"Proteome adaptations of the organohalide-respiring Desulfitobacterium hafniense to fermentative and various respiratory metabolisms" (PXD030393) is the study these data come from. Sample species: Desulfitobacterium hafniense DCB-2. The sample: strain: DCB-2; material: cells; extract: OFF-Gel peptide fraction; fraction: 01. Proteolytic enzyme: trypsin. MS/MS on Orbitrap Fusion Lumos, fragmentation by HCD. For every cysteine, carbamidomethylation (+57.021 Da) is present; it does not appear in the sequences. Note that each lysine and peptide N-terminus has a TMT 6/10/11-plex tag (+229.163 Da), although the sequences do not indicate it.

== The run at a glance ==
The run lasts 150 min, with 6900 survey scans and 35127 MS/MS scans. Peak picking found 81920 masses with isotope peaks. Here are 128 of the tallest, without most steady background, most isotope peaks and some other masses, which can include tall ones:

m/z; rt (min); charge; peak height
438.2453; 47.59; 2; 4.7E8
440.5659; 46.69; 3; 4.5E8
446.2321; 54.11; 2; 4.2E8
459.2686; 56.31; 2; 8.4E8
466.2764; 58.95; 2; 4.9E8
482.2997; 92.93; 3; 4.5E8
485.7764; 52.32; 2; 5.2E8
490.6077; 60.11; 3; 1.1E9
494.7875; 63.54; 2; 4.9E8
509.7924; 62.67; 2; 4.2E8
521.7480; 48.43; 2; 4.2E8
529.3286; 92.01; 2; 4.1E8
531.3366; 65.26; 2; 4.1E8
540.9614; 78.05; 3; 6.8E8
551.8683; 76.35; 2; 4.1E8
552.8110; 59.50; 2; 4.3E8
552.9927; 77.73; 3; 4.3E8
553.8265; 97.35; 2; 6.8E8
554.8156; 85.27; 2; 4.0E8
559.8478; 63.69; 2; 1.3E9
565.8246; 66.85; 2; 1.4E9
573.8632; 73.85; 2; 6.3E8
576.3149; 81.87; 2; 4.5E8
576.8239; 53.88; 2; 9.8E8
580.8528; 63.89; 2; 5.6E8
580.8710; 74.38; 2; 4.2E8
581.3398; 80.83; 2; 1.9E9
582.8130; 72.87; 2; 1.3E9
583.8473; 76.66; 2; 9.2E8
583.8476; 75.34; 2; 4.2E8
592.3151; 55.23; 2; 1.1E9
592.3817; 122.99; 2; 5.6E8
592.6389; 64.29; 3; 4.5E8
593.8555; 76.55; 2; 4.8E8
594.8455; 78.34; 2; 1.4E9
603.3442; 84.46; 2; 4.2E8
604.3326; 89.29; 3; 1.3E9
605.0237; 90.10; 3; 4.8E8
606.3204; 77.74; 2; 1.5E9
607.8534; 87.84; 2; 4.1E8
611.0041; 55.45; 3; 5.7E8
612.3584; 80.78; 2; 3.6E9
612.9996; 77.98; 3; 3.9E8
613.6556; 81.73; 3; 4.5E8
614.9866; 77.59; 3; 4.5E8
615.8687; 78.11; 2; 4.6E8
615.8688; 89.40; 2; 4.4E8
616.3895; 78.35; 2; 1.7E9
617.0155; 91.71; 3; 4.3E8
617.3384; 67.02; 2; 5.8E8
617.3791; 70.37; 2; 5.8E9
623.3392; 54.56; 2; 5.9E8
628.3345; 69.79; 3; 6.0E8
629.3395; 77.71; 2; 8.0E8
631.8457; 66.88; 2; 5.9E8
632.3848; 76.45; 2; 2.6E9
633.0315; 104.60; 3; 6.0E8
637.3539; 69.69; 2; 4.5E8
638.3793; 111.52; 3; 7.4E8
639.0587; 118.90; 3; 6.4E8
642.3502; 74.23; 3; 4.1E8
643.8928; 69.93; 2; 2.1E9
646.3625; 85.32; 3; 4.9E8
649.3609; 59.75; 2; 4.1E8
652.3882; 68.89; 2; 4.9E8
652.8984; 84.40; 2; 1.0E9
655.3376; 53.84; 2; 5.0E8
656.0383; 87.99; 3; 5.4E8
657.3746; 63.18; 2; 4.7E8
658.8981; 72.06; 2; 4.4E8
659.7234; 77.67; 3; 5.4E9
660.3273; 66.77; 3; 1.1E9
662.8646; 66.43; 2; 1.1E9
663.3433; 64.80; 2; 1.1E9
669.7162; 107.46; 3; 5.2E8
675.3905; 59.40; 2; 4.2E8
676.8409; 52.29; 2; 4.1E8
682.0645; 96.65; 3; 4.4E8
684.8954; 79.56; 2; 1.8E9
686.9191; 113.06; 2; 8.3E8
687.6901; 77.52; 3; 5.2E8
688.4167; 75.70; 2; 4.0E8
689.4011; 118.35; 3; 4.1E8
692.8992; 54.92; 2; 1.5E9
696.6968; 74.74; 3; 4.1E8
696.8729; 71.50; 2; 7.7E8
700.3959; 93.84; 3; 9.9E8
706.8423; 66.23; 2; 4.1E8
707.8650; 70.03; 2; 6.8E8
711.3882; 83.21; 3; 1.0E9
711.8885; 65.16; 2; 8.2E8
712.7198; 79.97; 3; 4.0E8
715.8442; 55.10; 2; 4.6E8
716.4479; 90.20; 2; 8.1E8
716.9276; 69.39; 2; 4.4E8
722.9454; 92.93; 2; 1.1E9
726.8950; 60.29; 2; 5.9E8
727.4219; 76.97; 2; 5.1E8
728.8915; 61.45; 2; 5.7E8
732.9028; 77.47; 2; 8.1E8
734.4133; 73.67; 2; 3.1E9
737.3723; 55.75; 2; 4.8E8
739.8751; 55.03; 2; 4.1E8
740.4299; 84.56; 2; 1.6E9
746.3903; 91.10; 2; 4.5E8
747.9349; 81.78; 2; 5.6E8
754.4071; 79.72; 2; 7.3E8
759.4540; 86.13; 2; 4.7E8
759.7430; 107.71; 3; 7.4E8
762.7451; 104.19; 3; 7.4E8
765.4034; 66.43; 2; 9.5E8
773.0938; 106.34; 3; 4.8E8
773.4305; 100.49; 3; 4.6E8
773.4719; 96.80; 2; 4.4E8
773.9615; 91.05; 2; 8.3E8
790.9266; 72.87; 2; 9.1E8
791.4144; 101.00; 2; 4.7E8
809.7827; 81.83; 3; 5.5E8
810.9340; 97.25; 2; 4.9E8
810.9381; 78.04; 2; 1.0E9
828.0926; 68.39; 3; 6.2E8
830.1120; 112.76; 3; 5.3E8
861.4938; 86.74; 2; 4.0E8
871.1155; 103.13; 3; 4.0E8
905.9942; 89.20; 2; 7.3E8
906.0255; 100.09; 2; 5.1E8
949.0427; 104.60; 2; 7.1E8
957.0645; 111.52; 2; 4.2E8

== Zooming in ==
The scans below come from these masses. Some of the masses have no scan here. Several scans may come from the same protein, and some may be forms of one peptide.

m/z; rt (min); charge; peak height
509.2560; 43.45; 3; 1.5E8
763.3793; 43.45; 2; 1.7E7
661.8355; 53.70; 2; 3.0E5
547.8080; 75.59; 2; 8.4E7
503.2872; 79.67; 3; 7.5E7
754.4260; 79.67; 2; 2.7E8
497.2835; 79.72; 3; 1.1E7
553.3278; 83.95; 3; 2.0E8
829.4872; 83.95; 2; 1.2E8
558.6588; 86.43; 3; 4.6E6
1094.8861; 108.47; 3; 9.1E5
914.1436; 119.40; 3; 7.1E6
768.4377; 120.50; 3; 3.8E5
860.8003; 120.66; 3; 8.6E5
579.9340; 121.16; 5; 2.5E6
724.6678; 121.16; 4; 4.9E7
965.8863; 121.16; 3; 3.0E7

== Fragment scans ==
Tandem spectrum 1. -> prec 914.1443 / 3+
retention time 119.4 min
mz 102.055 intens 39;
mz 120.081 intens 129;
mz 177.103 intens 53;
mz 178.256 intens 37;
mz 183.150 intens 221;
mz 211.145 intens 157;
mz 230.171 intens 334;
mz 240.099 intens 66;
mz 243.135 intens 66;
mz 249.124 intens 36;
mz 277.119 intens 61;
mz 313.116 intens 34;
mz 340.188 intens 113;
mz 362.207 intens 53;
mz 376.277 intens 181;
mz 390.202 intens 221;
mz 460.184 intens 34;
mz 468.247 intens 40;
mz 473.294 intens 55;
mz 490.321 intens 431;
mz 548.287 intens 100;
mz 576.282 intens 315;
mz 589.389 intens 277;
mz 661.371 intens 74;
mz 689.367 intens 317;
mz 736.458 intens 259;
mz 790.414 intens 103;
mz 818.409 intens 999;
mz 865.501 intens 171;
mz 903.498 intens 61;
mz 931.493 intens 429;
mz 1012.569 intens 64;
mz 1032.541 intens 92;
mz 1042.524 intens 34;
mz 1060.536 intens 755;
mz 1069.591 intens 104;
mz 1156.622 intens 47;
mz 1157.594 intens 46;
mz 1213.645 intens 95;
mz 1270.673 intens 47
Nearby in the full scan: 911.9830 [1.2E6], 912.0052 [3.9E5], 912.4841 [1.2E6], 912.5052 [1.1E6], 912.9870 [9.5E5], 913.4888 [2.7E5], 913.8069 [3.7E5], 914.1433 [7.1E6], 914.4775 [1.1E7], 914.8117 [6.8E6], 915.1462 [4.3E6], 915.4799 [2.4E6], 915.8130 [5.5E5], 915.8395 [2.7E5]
Peptide: CWIEIEPLEQGSGFEFVNK
Confidence: 99%
Other candidates: none
Peak labels: 376.277 y1; 490.321 y2; 589.389 y3; 736.458 y4; 865.501 y5; 1012.569 y6; 1069.591 y7; 1156.622 y8; 1213.645 y9; 390.202 b1; 576.282 b2; 689.367 b3; 818.409 b4; 931.493 b5; 1060.536 b6; 1157.594 b7; 1270.673 b8; 473.294 y2-NH3; 1042.524 b6-H2O; 362.207 a1; 548.287 a2; 661.371 a3; 790.414 a4; 903.498 a5; 1032.541 a6; 183.150 PL-CO internal; 211.145 PL internal; 243.135 IE internal; 249.124 FE-CO internal; 277.119 FE internal; 340.188 IEP internal; 468.247 PLEQ internal; 102.055 imm E; 120.081 imm F; 230.171 cleaved tag

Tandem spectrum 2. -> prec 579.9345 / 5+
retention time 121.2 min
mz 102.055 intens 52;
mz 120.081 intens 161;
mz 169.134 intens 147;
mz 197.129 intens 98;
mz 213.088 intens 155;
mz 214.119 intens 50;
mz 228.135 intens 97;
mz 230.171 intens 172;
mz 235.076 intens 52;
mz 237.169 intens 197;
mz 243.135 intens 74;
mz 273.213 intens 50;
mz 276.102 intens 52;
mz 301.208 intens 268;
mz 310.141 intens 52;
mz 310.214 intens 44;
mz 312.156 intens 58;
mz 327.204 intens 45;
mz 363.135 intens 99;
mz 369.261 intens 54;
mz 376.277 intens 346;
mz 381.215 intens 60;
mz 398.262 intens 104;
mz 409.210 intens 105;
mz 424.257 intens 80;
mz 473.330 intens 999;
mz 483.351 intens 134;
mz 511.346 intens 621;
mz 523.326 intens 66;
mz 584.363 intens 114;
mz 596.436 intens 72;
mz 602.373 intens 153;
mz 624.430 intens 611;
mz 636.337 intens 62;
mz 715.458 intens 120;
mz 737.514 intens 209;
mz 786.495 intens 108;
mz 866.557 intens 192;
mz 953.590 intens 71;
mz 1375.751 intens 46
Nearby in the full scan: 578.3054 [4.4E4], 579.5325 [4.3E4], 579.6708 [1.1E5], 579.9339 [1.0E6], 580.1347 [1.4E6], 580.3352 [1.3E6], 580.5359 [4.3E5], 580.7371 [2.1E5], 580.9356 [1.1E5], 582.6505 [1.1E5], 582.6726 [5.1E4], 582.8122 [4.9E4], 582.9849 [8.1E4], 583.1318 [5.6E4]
Peptide: APIILESM[+15.9949]QFPDPVINVAIEPK
Confidence: 99%
Other candidates: none
Peak labels: 376.277 y1; 473.330 y2; 237.169 y2 2+; 602.373 y3; 715.458 y4; 786.495 y5; 301.208 b1; 398.262 b2; 511.346 b3; 624.430 b4; 737.514 b5; 866.557 b6; 953.590 b7; 1375.751 b10; 584.363 y3-H2O; 273.213 a1; 483.351 a3; 596.436 a4; 169.134 PV-CO internal; 197.129 PV internal; 213.088 PD internal; 214.119 NV internal; 228.135 IN internal; 235.076 SM[+15.9949] internal; 243.135 LE internal; 276.102 M[+15.9949]Q internal; 310.141 PDP internal; 310.214 PVI internal; 312.156 DPV internal; 327.204 VIN internal; 363.135 SM[+15.9949]Q internal; 409.210 PDPV internal; 424.257 PVIN internal; 523.326 PVINV internal; 636.337 PDPVIN internal; 102.055 imm E; 120.081 imm F; 230.171 cleaved tag

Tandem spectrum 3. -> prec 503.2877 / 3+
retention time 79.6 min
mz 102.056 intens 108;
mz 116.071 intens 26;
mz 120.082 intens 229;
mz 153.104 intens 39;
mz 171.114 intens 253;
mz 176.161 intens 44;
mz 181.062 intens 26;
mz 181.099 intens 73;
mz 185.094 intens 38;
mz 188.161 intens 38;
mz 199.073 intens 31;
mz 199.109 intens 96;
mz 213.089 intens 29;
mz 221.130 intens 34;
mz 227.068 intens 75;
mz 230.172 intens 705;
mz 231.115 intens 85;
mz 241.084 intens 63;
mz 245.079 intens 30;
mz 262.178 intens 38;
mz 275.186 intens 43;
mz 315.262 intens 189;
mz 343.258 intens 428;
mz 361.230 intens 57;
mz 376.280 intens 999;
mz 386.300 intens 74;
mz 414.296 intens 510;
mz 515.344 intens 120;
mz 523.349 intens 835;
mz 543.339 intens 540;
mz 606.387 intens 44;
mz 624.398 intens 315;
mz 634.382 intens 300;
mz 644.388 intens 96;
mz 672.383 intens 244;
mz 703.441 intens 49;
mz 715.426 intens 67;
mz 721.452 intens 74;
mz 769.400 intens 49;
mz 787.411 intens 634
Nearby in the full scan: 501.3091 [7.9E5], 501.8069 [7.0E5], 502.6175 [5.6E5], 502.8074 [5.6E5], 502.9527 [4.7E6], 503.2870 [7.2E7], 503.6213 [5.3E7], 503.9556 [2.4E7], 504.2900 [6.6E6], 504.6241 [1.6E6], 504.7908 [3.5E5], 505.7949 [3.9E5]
Peptide: LAEEDPTFK
Confidence: 99%
Other candidates: none
Peak labels: 376.280 y1; 523.349 y2; 262.178 y2 2+; 624.398 y3; 721.452 y4; 361.230 y4 2+; 343.258 b1; 414.296 b2; 543.339 b3; 672.383 b4; 787.411 b5; 606.387 y3-H2O; 703.441 y4-H2O; 769.400 b5-H2O; 315.262 a1; 386.300 a2; 515.344 a3; 644.388 a4; 171.114 PT-CO internal; 181.099 PT-H2O internal; 185.094 DP-CO internal; 199.109 PT internal; 213.089 DP internal; 227.068 ED-H2O internal; 245.079 ED internal; 102.056 imm E; 120.082 imm F; 230.172 cleaved tag

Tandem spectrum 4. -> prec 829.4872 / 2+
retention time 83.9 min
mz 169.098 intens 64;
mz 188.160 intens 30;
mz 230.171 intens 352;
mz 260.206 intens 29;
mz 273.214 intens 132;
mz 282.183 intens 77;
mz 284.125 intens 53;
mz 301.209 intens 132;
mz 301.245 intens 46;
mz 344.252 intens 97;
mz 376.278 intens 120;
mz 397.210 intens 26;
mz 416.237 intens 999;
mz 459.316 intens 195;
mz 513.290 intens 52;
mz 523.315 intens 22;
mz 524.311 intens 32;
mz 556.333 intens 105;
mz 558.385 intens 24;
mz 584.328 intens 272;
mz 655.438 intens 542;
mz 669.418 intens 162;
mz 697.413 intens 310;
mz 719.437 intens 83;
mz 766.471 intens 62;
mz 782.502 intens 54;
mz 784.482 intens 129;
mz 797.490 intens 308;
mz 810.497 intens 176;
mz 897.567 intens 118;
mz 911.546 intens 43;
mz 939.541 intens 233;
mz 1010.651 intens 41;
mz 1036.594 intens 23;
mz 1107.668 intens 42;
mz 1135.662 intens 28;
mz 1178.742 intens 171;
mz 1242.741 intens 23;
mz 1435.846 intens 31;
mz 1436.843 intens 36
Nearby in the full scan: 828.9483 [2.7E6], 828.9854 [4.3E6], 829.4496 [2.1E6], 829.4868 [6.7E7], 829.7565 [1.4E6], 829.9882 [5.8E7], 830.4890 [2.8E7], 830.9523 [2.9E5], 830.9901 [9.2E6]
Peptide: ADPAIIEPVM[+15.9949]K
Confidence: 99%
Other candidates: none
Peak labels: 376.278 y1; 523.315 y2; 719.437 y4; 1242.741 y9; 301.209 b1; 416.237 b2; 513.290 b3; 584.328 b4; 697.413 b5; 810.497 b6; 939.541 b7; 1036.594 b8; 1135.662 b9; 459.316 y2-CH4SO; 558.385 y3-CH4SO; 655.438 y4-CH4SO; 784.482 y5-CH4SO; 897.567 y6-CH4SO; 1010.651 y7-CH4SO; 1178.742 y9-CH4SO; 273.214 a1; 556.333 a4; 669.418 a5; 782.502 a6; 911.546 a7; 1107.668 a9; 797.490 precursor-CH4SO 2+; 169.098 PA internal; 282.183 PAI internal; 284.125 DPA internal; 397.210 DPAI internal; 524.311 PAIIE internal; 230.171 cleaved tag

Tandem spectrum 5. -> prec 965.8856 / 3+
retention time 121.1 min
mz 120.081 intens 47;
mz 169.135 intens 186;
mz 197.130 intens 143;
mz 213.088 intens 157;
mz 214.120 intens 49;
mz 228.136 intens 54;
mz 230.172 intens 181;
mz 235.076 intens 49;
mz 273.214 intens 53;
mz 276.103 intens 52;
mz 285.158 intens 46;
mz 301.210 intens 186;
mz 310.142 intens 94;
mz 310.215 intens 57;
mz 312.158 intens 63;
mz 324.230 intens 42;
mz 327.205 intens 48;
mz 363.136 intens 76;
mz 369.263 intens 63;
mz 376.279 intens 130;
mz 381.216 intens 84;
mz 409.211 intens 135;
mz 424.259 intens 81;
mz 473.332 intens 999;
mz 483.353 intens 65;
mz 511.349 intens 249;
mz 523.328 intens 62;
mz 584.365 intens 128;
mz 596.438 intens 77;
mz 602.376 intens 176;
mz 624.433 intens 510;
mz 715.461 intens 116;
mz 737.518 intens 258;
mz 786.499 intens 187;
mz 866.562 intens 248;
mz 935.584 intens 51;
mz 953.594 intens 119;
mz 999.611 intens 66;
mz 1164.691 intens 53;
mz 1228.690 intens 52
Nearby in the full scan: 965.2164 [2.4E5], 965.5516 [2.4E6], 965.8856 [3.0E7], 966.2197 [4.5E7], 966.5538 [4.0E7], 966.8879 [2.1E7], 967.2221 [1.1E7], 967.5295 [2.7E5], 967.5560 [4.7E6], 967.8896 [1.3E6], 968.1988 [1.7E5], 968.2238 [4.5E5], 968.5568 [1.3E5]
Same neutral mass as scan 2, in a different charge state and at about the same time. The peaks in common include that scan's b5, b6, b7, y1, y2, y3, y4 and y5.
Peptide: APIILESM[+15.9949]QFPDPVINVAIEPK
Confidence: 99%
Other candidates: none
Peak labels: 376.279 y1; 473.332 y2; 602.376 y3; 715.461 y4; 786.499 y5; 999.611 y7; 301.210 b1; 511.349 b3; 624.433 b4; 737.518 b5; 866.562 b6; 953.594 b7; 1228.690 b9; 584.365 y3-H2O; 935.584 b7-H2O; 1164.691 b9-CH4SO; 273.214 a1; 483.353 a3; 596.438 a4; 169.135 PV-CO internal; 197.130 PV internal; 213.088 PD internal; 214.120 NV internal; 228.136 IN internal; 235.076 SM[+15.9949] internal; 276.103 M[+15.9949]Q internal; 285.158 NVA internal; 310.142 PDP internal; 310.215 PVI internal; 312.158 DPV internal; 324.230 PII internal; 327.205 VIN internal; 363.136 SM[+15.9949]Q internal; 409.211 PDPV internal; 424.259 PVIN internal; 523.328 PVINV internal; 120.081 imm F; 230.172 cleaved tag

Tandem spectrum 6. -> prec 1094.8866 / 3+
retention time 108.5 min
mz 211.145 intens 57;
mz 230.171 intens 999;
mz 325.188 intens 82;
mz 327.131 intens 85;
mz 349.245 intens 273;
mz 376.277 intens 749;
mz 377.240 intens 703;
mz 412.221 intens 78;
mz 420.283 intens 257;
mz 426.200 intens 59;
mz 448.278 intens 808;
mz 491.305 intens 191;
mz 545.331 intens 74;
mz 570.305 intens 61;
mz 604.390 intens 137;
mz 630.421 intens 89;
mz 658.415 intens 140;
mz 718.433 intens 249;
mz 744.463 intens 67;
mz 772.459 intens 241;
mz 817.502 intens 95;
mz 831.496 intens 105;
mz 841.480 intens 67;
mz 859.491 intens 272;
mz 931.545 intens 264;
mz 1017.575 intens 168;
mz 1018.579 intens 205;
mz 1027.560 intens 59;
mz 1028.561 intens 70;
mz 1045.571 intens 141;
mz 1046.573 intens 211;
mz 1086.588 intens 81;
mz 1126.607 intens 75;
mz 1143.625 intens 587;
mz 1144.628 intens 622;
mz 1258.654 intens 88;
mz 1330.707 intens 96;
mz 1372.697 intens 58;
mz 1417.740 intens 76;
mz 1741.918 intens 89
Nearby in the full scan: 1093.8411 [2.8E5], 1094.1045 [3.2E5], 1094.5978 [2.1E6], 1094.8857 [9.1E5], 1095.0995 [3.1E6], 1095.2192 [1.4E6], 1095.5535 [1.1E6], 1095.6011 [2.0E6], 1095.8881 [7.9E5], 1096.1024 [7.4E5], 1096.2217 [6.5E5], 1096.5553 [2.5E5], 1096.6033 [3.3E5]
Peptide: GQYGHCWIEIEPLEQGSGFEFVNK
Confidence: 60%
Other candidates: AAISNPATGVNAHNTTTATESFDYQDK (prob. 10%)
More than one peptide fits the precursor and some of the fragments.
Peak labels under the best match: 376.277 y1; 570.305 y8-NH3 2+; 230.171 cleaved tag
Another precursor seems to contribute: FAPLNSWPDNVNLDK (2+, m/z 1094.60): 448.278 b2; 491.305 y2; 545.331 b3; 604.390 y3; 658.415 b4; 718.433 y4; 772.459 b5; 817.502 y5; 859.491 b6; 931.545 y6; 1045.571 b7; 1046.573 y7; 1143.625 y8

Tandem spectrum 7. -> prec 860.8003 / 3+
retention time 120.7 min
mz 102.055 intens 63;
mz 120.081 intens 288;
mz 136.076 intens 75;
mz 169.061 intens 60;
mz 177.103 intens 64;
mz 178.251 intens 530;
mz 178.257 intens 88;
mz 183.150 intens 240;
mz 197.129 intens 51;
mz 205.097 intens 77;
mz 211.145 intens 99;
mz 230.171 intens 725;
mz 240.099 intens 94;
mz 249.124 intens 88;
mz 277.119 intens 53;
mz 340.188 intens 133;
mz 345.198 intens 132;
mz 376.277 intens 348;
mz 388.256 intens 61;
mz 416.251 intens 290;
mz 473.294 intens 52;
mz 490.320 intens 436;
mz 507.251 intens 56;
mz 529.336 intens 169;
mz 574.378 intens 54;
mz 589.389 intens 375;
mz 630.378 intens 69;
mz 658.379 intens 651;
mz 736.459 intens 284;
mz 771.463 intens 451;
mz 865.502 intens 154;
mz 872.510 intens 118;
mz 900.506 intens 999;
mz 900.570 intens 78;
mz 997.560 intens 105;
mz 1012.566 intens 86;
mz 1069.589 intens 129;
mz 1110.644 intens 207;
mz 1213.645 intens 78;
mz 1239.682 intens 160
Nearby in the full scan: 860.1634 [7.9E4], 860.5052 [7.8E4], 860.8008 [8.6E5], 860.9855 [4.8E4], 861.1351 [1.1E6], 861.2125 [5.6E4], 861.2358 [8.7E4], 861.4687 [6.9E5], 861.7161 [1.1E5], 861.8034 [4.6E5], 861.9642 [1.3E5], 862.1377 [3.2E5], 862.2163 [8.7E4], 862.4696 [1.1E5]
Compared with scan 1, the neutral mass is about 160.03 Da lighter. The peaks in common include scan 1's y1, y2, y3, y4, y5, y6, y7 and y9. Moved by the same mass: that scan's b2 to 416.251 (b1 here), b3 to 529.336 (b2 here), b4 to 658.379 (b3 here), b5 to 771.463 (b4 here), b6 to 900.506 (b5 here).
Peptide: WIEIEPLEQGSGFEFVNK
Confidence: 99%
Other candidates: none
Peak labels: 376.277 y1; 490.320 y2; 589.389 y3; 736.459 y4; 865.502 y5; 1012.566 y6; 1069.589 y7; 1213.645 y9; 416.251 b1; 529.336 b2; 658.379 b3; 771.463 b4; 900.506 b5; 997.560 b6; 1110.644 b7; 1239.682 b8; 473.294 y2-NH3; 388.256 a1; 630.378 a3; 872.510 a5; 177.103 GF-CO internal; 183.150 PL-CO internal; 205.097 GF internal; 211.145 PL internal; 249.124 FE-CO internal; 277.119 FE internal; 340.188 IEP internal; 102.055 imm E; 120.081 imm F; 230.171 cleaved tag

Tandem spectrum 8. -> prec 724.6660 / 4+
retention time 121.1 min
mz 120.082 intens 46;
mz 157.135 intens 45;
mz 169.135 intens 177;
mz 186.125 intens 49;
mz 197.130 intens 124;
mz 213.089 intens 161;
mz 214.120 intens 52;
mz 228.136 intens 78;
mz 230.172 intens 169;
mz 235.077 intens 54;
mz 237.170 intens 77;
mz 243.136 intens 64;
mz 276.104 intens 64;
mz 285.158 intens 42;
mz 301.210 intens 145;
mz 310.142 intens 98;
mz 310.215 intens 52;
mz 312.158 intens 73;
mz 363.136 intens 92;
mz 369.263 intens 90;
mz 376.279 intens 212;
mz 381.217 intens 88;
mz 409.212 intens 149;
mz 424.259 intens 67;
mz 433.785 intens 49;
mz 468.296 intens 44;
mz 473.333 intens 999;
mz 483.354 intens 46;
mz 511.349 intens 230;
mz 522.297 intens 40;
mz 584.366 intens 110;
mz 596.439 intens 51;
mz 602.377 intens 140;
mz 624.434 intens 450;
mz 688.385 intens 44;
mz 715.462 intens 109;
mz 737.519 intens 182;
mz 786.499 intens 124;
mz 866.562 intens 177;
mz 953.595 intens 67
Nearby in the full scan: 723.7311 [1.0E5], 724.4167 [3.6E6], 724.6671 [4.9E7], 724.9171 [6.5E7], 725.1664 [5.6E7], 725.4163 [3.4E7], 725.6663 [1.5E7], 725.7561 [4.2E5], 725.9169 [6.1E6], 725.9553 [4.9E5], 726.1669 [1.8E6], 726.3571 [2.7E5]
The same neutral mass as scan 5, at another charge and at about the same time. Shared peaks include scan 5's b5, b6, b7, y1, y2, y3, y4 and y5.
Peptide: APIILESM[+15.9949]QFPDPVINVAIEPK
Confidence: 99%
Other candidates: none
Peak labels: 376.279 y1; 473.333 y2; 237.170 y2 2+; 602.377 y3; 715.462 y4; 786.499 y5; 301.210 b1; 511.349 b3; 624.434 b4; 737.519 b5; 866.562 b6; 953.595 b7; 584.366 y3-H2O; 483.354 a3; 596.439 a4; 169.135 PV-CO internal; 186.125 NV-CO internal; 197.130 PV internal; 213.089 PD internal; 214.120 NV internal; 228.136 IN internal; 235.077 SM[+15.9949] internal; 243.136 LE internal; 276.104 M[+15.9949]Q internal; 285.158 NVA internal; 310.142 PDP internal; 310.215 PVI internal; 312.158 DPV internal; 363.136 SM[+15.9949]Q internal; 409.212 PDPV internal; 424.259 PVIN internal; 522.297 PDPVI internal; 120.082 imm F; 230.172 cleaved tag

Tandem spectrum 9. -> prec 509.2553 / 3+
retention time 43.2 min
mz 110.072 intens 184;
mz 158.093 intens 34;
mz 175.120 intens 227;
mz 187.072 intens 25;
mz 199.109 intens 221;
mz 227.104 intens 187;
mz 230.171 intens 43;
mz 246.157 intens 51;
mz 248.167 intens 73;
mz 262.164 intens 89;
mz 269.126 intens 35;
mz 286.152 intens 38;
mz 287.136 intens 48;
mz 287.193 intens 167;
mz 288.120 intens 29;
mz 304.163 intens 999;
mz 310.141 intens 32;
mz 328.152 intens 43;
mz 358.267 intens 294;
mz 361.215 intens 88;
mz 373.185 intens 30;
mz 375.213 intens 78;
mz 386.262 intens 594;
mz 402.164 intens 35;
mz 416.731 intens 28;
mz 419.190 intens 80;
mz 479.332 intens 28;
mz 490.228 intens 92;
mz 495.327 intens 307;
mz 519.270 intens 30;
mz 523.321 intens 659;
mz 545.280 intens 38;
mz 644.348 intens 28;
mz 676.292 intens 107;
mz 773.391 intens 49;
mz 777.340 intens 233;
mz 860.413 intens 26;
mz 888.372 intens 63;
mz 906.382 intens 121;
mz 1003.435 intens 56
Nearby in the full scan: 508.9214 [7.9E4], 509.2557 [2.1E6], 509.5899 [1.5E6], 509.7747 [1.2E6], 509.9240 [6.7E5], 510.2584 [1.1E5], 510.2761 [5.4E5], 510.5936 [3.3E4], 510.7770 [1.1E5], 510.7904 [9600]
Peptide: GVHPETGEADER
Confidence: 99%
Other candidates: none
Peak labels: 175.120 y1; 304.163 y2; 419.190 y3; 490.228 y4; 310.141 y5 2+; 676.292 y6; 777.340 y7; 906.382 y8; 1003.435 y9; 287.193 b1; 386.262 b2; 523.321 b3; 262.164 b3 2+; 375.213 b5 2+; 158.093 y1-NH3; 286.152 y2-H2O; 287.136 y2-NH3; 402.164 y3-NH3; 888.372 y8-H2O; 416.731 b6-H2O 2+; 545.280 b9-H2O 2+; 358.267 a2; 495.327 a3; 187.072 GE internal; 199.109 PE-CO internal; 227.104 PE internal; 288.120 ETG internal; 328.152 PET internal; 110.072 imm H; 230.171 cleaved tag

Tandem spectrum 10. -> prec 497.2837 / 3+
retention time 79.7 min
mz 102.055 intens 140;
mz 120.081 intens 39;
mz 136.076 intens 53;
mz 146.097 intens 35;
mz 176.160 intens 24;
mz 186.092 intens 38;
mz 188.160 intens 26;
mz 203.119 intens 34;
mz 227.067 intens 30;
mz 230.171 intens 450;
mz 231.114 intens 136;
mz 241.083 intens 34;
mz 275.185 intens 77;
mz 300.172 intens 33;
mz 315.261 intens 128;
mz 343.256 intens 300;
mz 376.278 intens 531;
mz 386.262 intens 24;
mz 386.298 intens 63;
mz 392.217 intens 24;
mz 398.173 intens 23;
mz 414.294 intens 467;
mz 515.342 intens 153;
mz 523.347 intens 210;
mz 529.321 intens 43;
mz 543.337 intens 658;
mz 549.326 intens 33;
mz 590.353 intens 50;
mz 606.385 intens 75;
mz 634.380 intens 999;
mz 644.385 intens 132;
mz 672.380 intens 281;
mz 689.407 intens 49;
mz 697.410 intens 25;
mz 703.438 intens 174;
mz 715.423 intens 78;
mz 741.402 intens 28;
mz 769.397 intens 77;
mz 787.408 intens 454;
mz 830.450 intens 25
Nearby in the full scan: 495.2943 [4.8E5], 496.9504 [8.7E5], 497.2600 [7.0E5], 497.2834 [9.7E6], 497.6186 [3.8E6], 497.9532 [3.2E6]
Relative to scan 3, this peptide measures about 18.01 Da lighter. The peaks in common include scan 3's b1, b2, b3, b4, b5, y1 and y2. Moved by the same mass: scan 3's y3 to 606.385, y4 to 703.438.
Peptide: LAEEDPT[-18.0106]FK
Confidence: 90%
Other candidates: none
Peak labels: 376.278 y1; 523.347 y2; 606.385 y3; 703.438 y4; 343.256 b1; 414.294 b2; 543.337 b3; 672.380 b4; 787.408 b5; 769.397 b5-H2O; 315.261 a1; 386.298 a2; 515.342 a3; 644.385 a4; 203.119 T[-18.0106]F-CO internal; 231.114 T[-18.0106]F internal; 102.055 imm E; 120.081 imm F; 230.171 cleaved tag

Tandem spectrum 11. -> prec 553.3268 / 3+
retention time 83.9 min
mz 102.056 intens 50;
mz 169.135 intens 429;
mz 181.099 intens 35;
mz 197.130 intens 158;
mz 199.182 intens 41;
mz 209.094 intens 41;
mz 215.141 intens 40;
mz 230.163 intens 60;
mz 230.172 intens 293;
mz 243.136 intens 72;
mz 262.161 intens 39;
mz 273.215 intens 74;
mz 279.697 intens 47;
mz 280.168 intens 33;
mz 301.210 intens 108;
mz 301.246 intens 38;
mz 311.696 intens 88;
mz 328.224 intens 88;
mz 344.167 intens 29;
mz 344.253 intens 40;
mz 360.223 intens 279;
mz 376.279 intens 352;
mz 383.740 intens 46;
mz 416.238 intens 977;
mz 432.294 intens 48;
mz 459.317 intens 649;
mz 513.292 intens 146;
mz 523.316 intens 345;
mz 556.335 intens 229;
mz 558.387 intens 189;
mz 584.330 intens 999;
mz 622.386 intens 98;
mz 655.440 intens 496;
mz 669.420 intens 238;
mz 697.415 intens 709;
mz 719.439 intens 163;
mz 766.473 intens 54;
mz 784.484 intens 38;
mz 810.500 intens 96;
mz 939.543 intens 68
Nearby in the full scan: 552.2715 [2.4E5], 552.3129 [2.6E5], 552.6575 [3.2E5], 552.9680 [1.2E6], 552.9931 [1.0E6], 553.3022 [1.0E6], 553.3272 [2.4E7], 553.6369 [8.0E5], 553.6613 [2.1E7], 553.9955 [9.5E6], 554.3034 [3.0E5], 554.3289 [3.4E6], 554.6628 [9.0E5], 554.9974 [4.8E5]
The same neutral mass as scan 4, at another charge and at about the same time. Shared peaks include scan 4's b3, b4, b5, b6, b7, y1, y2 and y4.
Peptide: ADPAIIEPVM[+15.9949]K
Confidence: 99%
Other candidates: none
Peak labels: 376.279 y1; 523.316 y2; 262.161 y2 2+; 622.386 y3; 311.696 y3 2+; 719.439 y4; 360.223 y4 2+; 301.210 b1; 416.238 b2; 513.292 b3; 584.330 b4; 697.415 b5; 810.500 b6; 939.543 b7; 459.317 y2-CH4SO; 230.163 y2-CH4SO 2+; 558.387 y3-CH4SO; 279.697 y3-CH4SO 2+; 655.440 y4-CH4SO; 328.224 y4-CH4SO 2+; 784.484 y5-CH4SO; 273.215 a1; 556.335 a4; 669.420 a5; 169.135 PV-CO internal; 197.130 PV internal; 215.141 IE-CO internal; 243.136 IE internal; 344.167 PVM[+15.9949] internal; 102.056 imm E; 230.172 cleaved tag

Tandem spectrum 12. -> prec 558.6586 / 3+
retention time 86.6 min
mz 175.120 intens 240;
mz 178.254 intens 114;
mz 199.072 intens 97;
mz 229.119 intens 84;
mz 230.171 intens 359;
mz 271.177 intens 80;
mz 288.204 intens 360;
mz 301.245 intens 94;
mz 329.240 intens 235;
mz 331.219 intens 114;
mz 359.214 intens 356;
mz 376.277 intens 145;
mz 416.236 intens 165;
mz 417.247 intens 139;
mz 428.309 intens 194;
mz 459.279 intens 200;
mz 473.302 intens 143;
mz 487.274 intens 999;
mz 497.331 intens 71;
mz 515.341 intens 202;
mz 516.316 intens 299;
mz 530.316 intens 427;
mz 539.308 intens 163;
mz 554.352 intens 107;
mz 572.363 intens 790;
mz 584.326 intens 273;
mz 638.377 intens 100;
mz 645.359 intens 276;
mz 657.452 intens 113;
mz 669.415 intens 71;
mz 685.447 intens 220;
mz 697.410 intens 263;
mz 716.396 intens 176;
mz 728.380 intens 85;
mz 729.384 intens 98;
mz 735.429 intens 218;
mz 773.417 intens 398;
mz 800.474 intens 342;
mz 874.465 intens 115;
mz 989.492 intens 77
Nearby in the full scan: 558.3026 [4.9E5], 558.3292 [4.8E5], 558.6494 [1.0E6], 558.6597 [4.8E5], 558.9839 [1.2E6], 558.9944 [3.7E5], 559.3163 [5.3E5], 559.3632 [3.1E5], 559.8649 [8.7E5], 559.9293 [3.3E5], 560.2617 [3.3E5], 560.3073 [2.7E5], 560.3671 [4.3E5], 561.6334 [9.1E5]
Peptide: ADPAIIEPVM[+31.9898]K
Confidence: 40%
Other candidates: none
Peak labels: 376.277 y1; 539.308 y2; 638.377 y3; 735.429 y4; 416.236 b2; 584.326 b4; 697.410 b5; 669.415 a5; 230.171 cleaved tag

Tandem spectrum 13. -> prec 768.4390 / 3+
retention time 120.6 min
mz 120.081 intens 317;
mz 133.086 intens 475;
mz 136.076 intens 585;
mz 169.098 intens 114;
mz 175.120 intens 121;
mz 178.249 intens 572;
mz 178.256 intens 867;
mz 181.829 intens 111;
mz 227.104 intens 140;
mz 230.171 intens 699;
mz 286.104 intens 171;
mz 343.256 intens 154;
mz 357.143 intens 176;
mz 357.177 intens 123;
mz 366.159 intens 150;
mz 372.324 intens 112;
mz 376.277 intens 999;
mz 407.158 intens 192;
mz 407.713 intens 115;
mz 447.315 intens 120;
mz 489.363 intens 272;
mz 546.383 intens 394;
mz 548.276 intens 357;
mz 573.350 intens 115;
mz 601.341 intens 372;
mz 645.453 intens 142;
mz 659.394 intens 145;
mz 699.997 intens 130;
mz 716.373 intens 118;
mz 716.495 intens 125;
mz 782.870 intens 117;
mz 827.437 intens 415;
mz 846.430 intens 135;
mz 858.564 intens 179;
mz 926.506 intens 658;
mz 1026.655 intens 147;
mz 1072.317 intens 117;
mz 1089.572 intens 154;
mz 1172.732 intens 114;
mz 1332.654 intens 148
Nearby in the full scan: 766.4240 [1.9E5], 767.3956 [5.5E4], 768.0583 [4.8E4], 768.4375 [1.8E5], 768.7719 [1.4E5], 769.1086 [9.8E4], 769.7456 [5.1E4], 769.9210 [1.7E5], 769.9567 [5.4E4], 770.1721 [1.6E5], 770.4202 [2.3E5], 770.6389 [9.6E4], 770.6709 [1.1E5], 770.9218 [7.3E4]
Peptide: EEIPEVYAGDIAAAVGLK
Confidence: 99%
Other candidates: none
Peak labels: 376.277 y1; 489.363 y2; 546.383 y3; 645.453 y4; 716.495 y5; 858.564 y7; 601.341 b3; 827.437 b5; 926.506 b6; 1089.572 b7; 1332.654 b10; 573.350 a3; 227.104 PE internal; 357.177 AGDI internal; 407.158 YAGD internal; 136.076 imm Y; 230.171 cleaved tag

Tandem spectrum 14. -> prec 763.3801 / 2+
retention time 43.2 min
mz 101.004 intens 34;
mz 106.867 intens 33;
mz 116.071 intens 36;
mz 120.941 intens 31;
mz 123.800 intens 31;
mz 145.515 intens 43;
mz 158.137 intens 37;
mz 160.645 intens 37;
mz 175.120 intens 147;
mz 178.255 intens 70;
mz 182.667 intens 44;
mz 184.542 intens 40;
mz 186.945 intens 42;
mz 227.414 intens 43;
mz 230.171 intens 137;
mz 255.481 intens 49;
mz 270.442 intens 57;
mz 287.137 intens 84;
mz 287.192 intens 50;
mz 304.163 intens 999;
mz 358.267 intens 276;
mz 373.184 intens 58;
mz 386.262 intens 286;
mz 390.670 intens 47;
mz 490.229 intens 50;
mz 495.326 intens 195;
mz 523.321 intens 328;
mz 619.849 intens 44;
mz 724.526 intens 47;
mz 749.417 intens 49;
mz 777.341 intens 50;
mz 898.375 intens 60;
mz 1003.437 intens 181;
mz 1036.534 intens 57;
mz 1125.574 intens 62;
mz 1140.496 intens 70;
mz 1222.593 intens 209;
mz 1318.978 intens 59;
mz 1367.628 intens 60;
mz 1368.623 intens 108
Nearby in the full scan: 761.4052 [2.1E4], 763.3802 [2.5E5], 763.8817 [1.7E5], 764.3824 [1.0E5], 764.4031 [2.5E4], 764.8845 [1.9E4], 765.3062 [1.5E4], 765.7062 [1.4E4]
Same neutral mass as scan 9, in a different charge state and at about the same time. The peaks in common include that scan's b1, b2, b3, y1, y2, y4, y7 and y9.
Peptide: GVHPETGEADER
Confidence: 99%
Other candidates: none
Peak labels: 175.120 y1; 304.163 y2; 490.229 y4; 777.341 y7; 1003.437 y9; 1140.496 y10; 287.192 b1; 386.262 b2; 523.321 b3; 749.417 b5; 1036.534 b8; 1222.593 b10; 287.137 y2-NH3; 358.267 a2; 495.326 a3; 230.171 cleaved tag

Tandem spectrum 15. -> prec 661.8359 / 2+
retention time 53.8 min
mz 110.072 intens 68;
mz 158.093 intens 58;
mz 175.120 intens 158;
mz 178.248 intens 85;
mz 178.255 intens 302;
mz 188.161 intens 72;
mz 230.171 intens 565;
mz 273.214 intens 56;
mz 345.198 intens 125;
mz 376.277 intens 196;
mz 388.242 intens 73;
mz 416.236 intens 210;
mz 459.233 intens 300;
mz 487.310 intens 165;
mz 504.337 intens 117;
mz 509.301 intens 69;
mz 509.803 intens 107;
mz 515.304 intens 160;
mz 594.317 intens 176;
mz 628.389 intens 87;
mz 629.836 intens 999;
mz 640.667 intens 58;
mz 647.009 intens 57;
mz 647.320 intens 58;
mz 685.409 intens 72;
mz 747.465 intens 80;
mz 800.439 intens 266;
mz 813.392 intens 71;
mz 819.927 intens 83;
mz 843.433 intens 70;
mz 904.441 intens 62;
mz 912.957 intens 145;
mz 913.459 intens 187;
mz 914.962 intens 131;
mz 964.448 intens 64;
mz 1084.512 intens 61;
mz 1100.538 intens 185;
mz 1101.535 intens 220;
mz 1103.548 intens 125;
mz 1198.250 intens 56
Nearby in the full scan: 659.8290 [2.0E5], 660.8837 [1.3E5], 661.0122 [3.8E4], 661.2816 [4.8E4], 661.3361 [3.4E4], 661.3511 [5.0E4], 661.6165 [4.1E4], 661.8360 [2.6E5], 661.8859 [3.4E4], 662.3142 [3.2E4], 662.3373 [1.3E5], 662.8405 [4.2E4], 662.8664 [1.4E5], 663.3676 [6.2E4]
Peptide: GEVIGDM[+15.9949]NSR
Confidence: 99%
Other candidates: none
Peak labels: 175.120 y1; 416.236 b2; 515.304 b3; 628.389 b4; 685.409 b5; 800.439 b6; 158.093 y1-NH3; 459.233 y4-CH4SO; 843.433 y8-CH4SO; 388.242 a2; 487.310 a3; 629.836 precursor-CH4SO 2+; 230.171 cleaved tag

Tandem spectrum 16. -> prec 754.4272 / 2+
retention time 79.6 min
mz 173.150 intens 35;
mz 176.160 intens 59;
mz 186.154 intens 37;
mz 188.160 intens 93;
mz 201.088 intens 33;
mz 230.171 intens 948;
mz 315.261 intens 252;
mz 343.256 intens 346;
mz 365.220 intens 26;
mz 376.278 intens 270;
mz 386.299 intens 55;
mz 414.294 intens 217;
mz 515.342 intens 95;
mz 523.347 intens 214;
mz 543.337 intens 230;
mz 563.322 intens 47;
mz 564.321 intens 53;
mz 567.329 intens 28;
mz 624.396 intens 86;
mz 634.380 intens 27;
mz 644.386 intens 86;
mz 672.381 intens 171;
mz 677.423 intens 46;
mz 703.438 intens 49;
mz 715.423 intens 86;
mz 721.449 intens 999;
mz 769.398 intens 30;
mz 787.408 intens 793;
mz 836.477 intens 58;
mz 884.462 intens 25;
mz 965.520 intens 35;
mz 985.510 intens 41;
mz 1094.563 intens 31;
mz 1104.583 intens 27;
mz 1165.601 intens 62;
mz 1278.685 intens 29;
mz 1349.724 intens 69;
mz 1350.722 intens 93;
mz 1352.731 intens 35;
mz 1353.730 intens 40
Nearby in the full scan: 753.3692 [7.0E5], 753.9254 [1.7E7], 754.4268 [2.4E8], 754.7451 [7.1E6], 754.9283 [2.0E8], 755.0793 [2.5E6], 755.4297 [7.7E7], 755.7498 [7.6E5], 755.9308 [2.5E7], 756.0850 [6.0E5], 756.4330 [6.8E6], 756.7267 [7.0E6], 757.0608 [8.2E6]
Same neutral mass as scan 3, in a different charge state and at about the same time. The peaks in common include scan 3's b2, b3, b4, b5, y1, y2, y3 and y4.
Peptide: LAEEDPTFK
Confidence: 99%
Other candidates: none
Peak labels: 376.278 y1; 523.347 y2; 624.396 y3; 721.449 y4; 836.477 y5; 965.520 y6; 1094.563 y7; 1165.601 y8; 343.256 b1; 414.294 b2; 543.337 b3; 672.381 b4; 787.408 b5; 884.462 b6; 985.510 b7; 703.438 y4-H2O; 769.398 b5-H2O; 315.261 a1; 386.299 a2; 515.342 a3; 644.386 a4; 201.088 AE internal; 230.171 cleaved tag

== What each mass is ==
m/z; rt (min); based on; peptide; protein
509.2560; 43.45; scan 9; GVHPETGEADER; fusA
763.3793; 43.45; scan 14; GVHPETGEADER; fusA
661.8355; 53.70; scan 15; GEVIGDM[+15.9949]NSR; fusA
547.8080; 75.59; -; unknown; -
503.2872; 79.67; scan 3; LAEEDPTFK; fusA
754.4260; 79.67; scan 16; LAEEDPTFK; fusA
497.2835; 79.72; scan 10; LAEEDPT[-18.0106]FK; fusA
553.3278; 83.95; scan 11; ADPAIIEPVM[+15.9949]K; fusA
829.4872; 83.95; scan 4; ADPAIIEPVM[+15.9949]K; fusA
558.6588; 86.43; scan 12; ADPAIIEPVM[+31.9898]K (only a guess); fusA, if the peptide is right
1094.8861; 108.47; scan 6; GQYGHCWIEIEPLEQGSGFEFVNK (uncertain); fusA, if the peptide is right
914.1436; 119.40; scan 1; CWIEIEPLEQGSGFEFVNK; fusA
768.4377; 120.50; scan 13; EEIPEVYAGDIAAAVGLK; fusA
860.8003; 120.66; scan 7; WIEIEPLEQGSGFEFVNK; fusA
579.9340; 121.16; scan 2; APIILESM[+15.9949]QFPDPVINVAIEPK; fusA
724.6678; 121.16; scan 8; APIILESM[+15.9949]QFPDPVINVAIEPK; fusA
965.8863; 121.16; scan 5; APIILESM[+15.9949]QFPDPVINVAIEPK; fusA

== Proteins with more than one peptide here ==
- Scans 1, 2, 3, 4, 5, 7, 8, 9, 10, 11, 13, 14, 15 and 16: 8 peptides of Elongation factor G (fusA, B8G1W3). These scans cover residues 289-300, 363-380, 393-414, 429-437, 508-526, 595-605 and 616-625 of its 692 residues. Scans 6 and 12 may belong here too.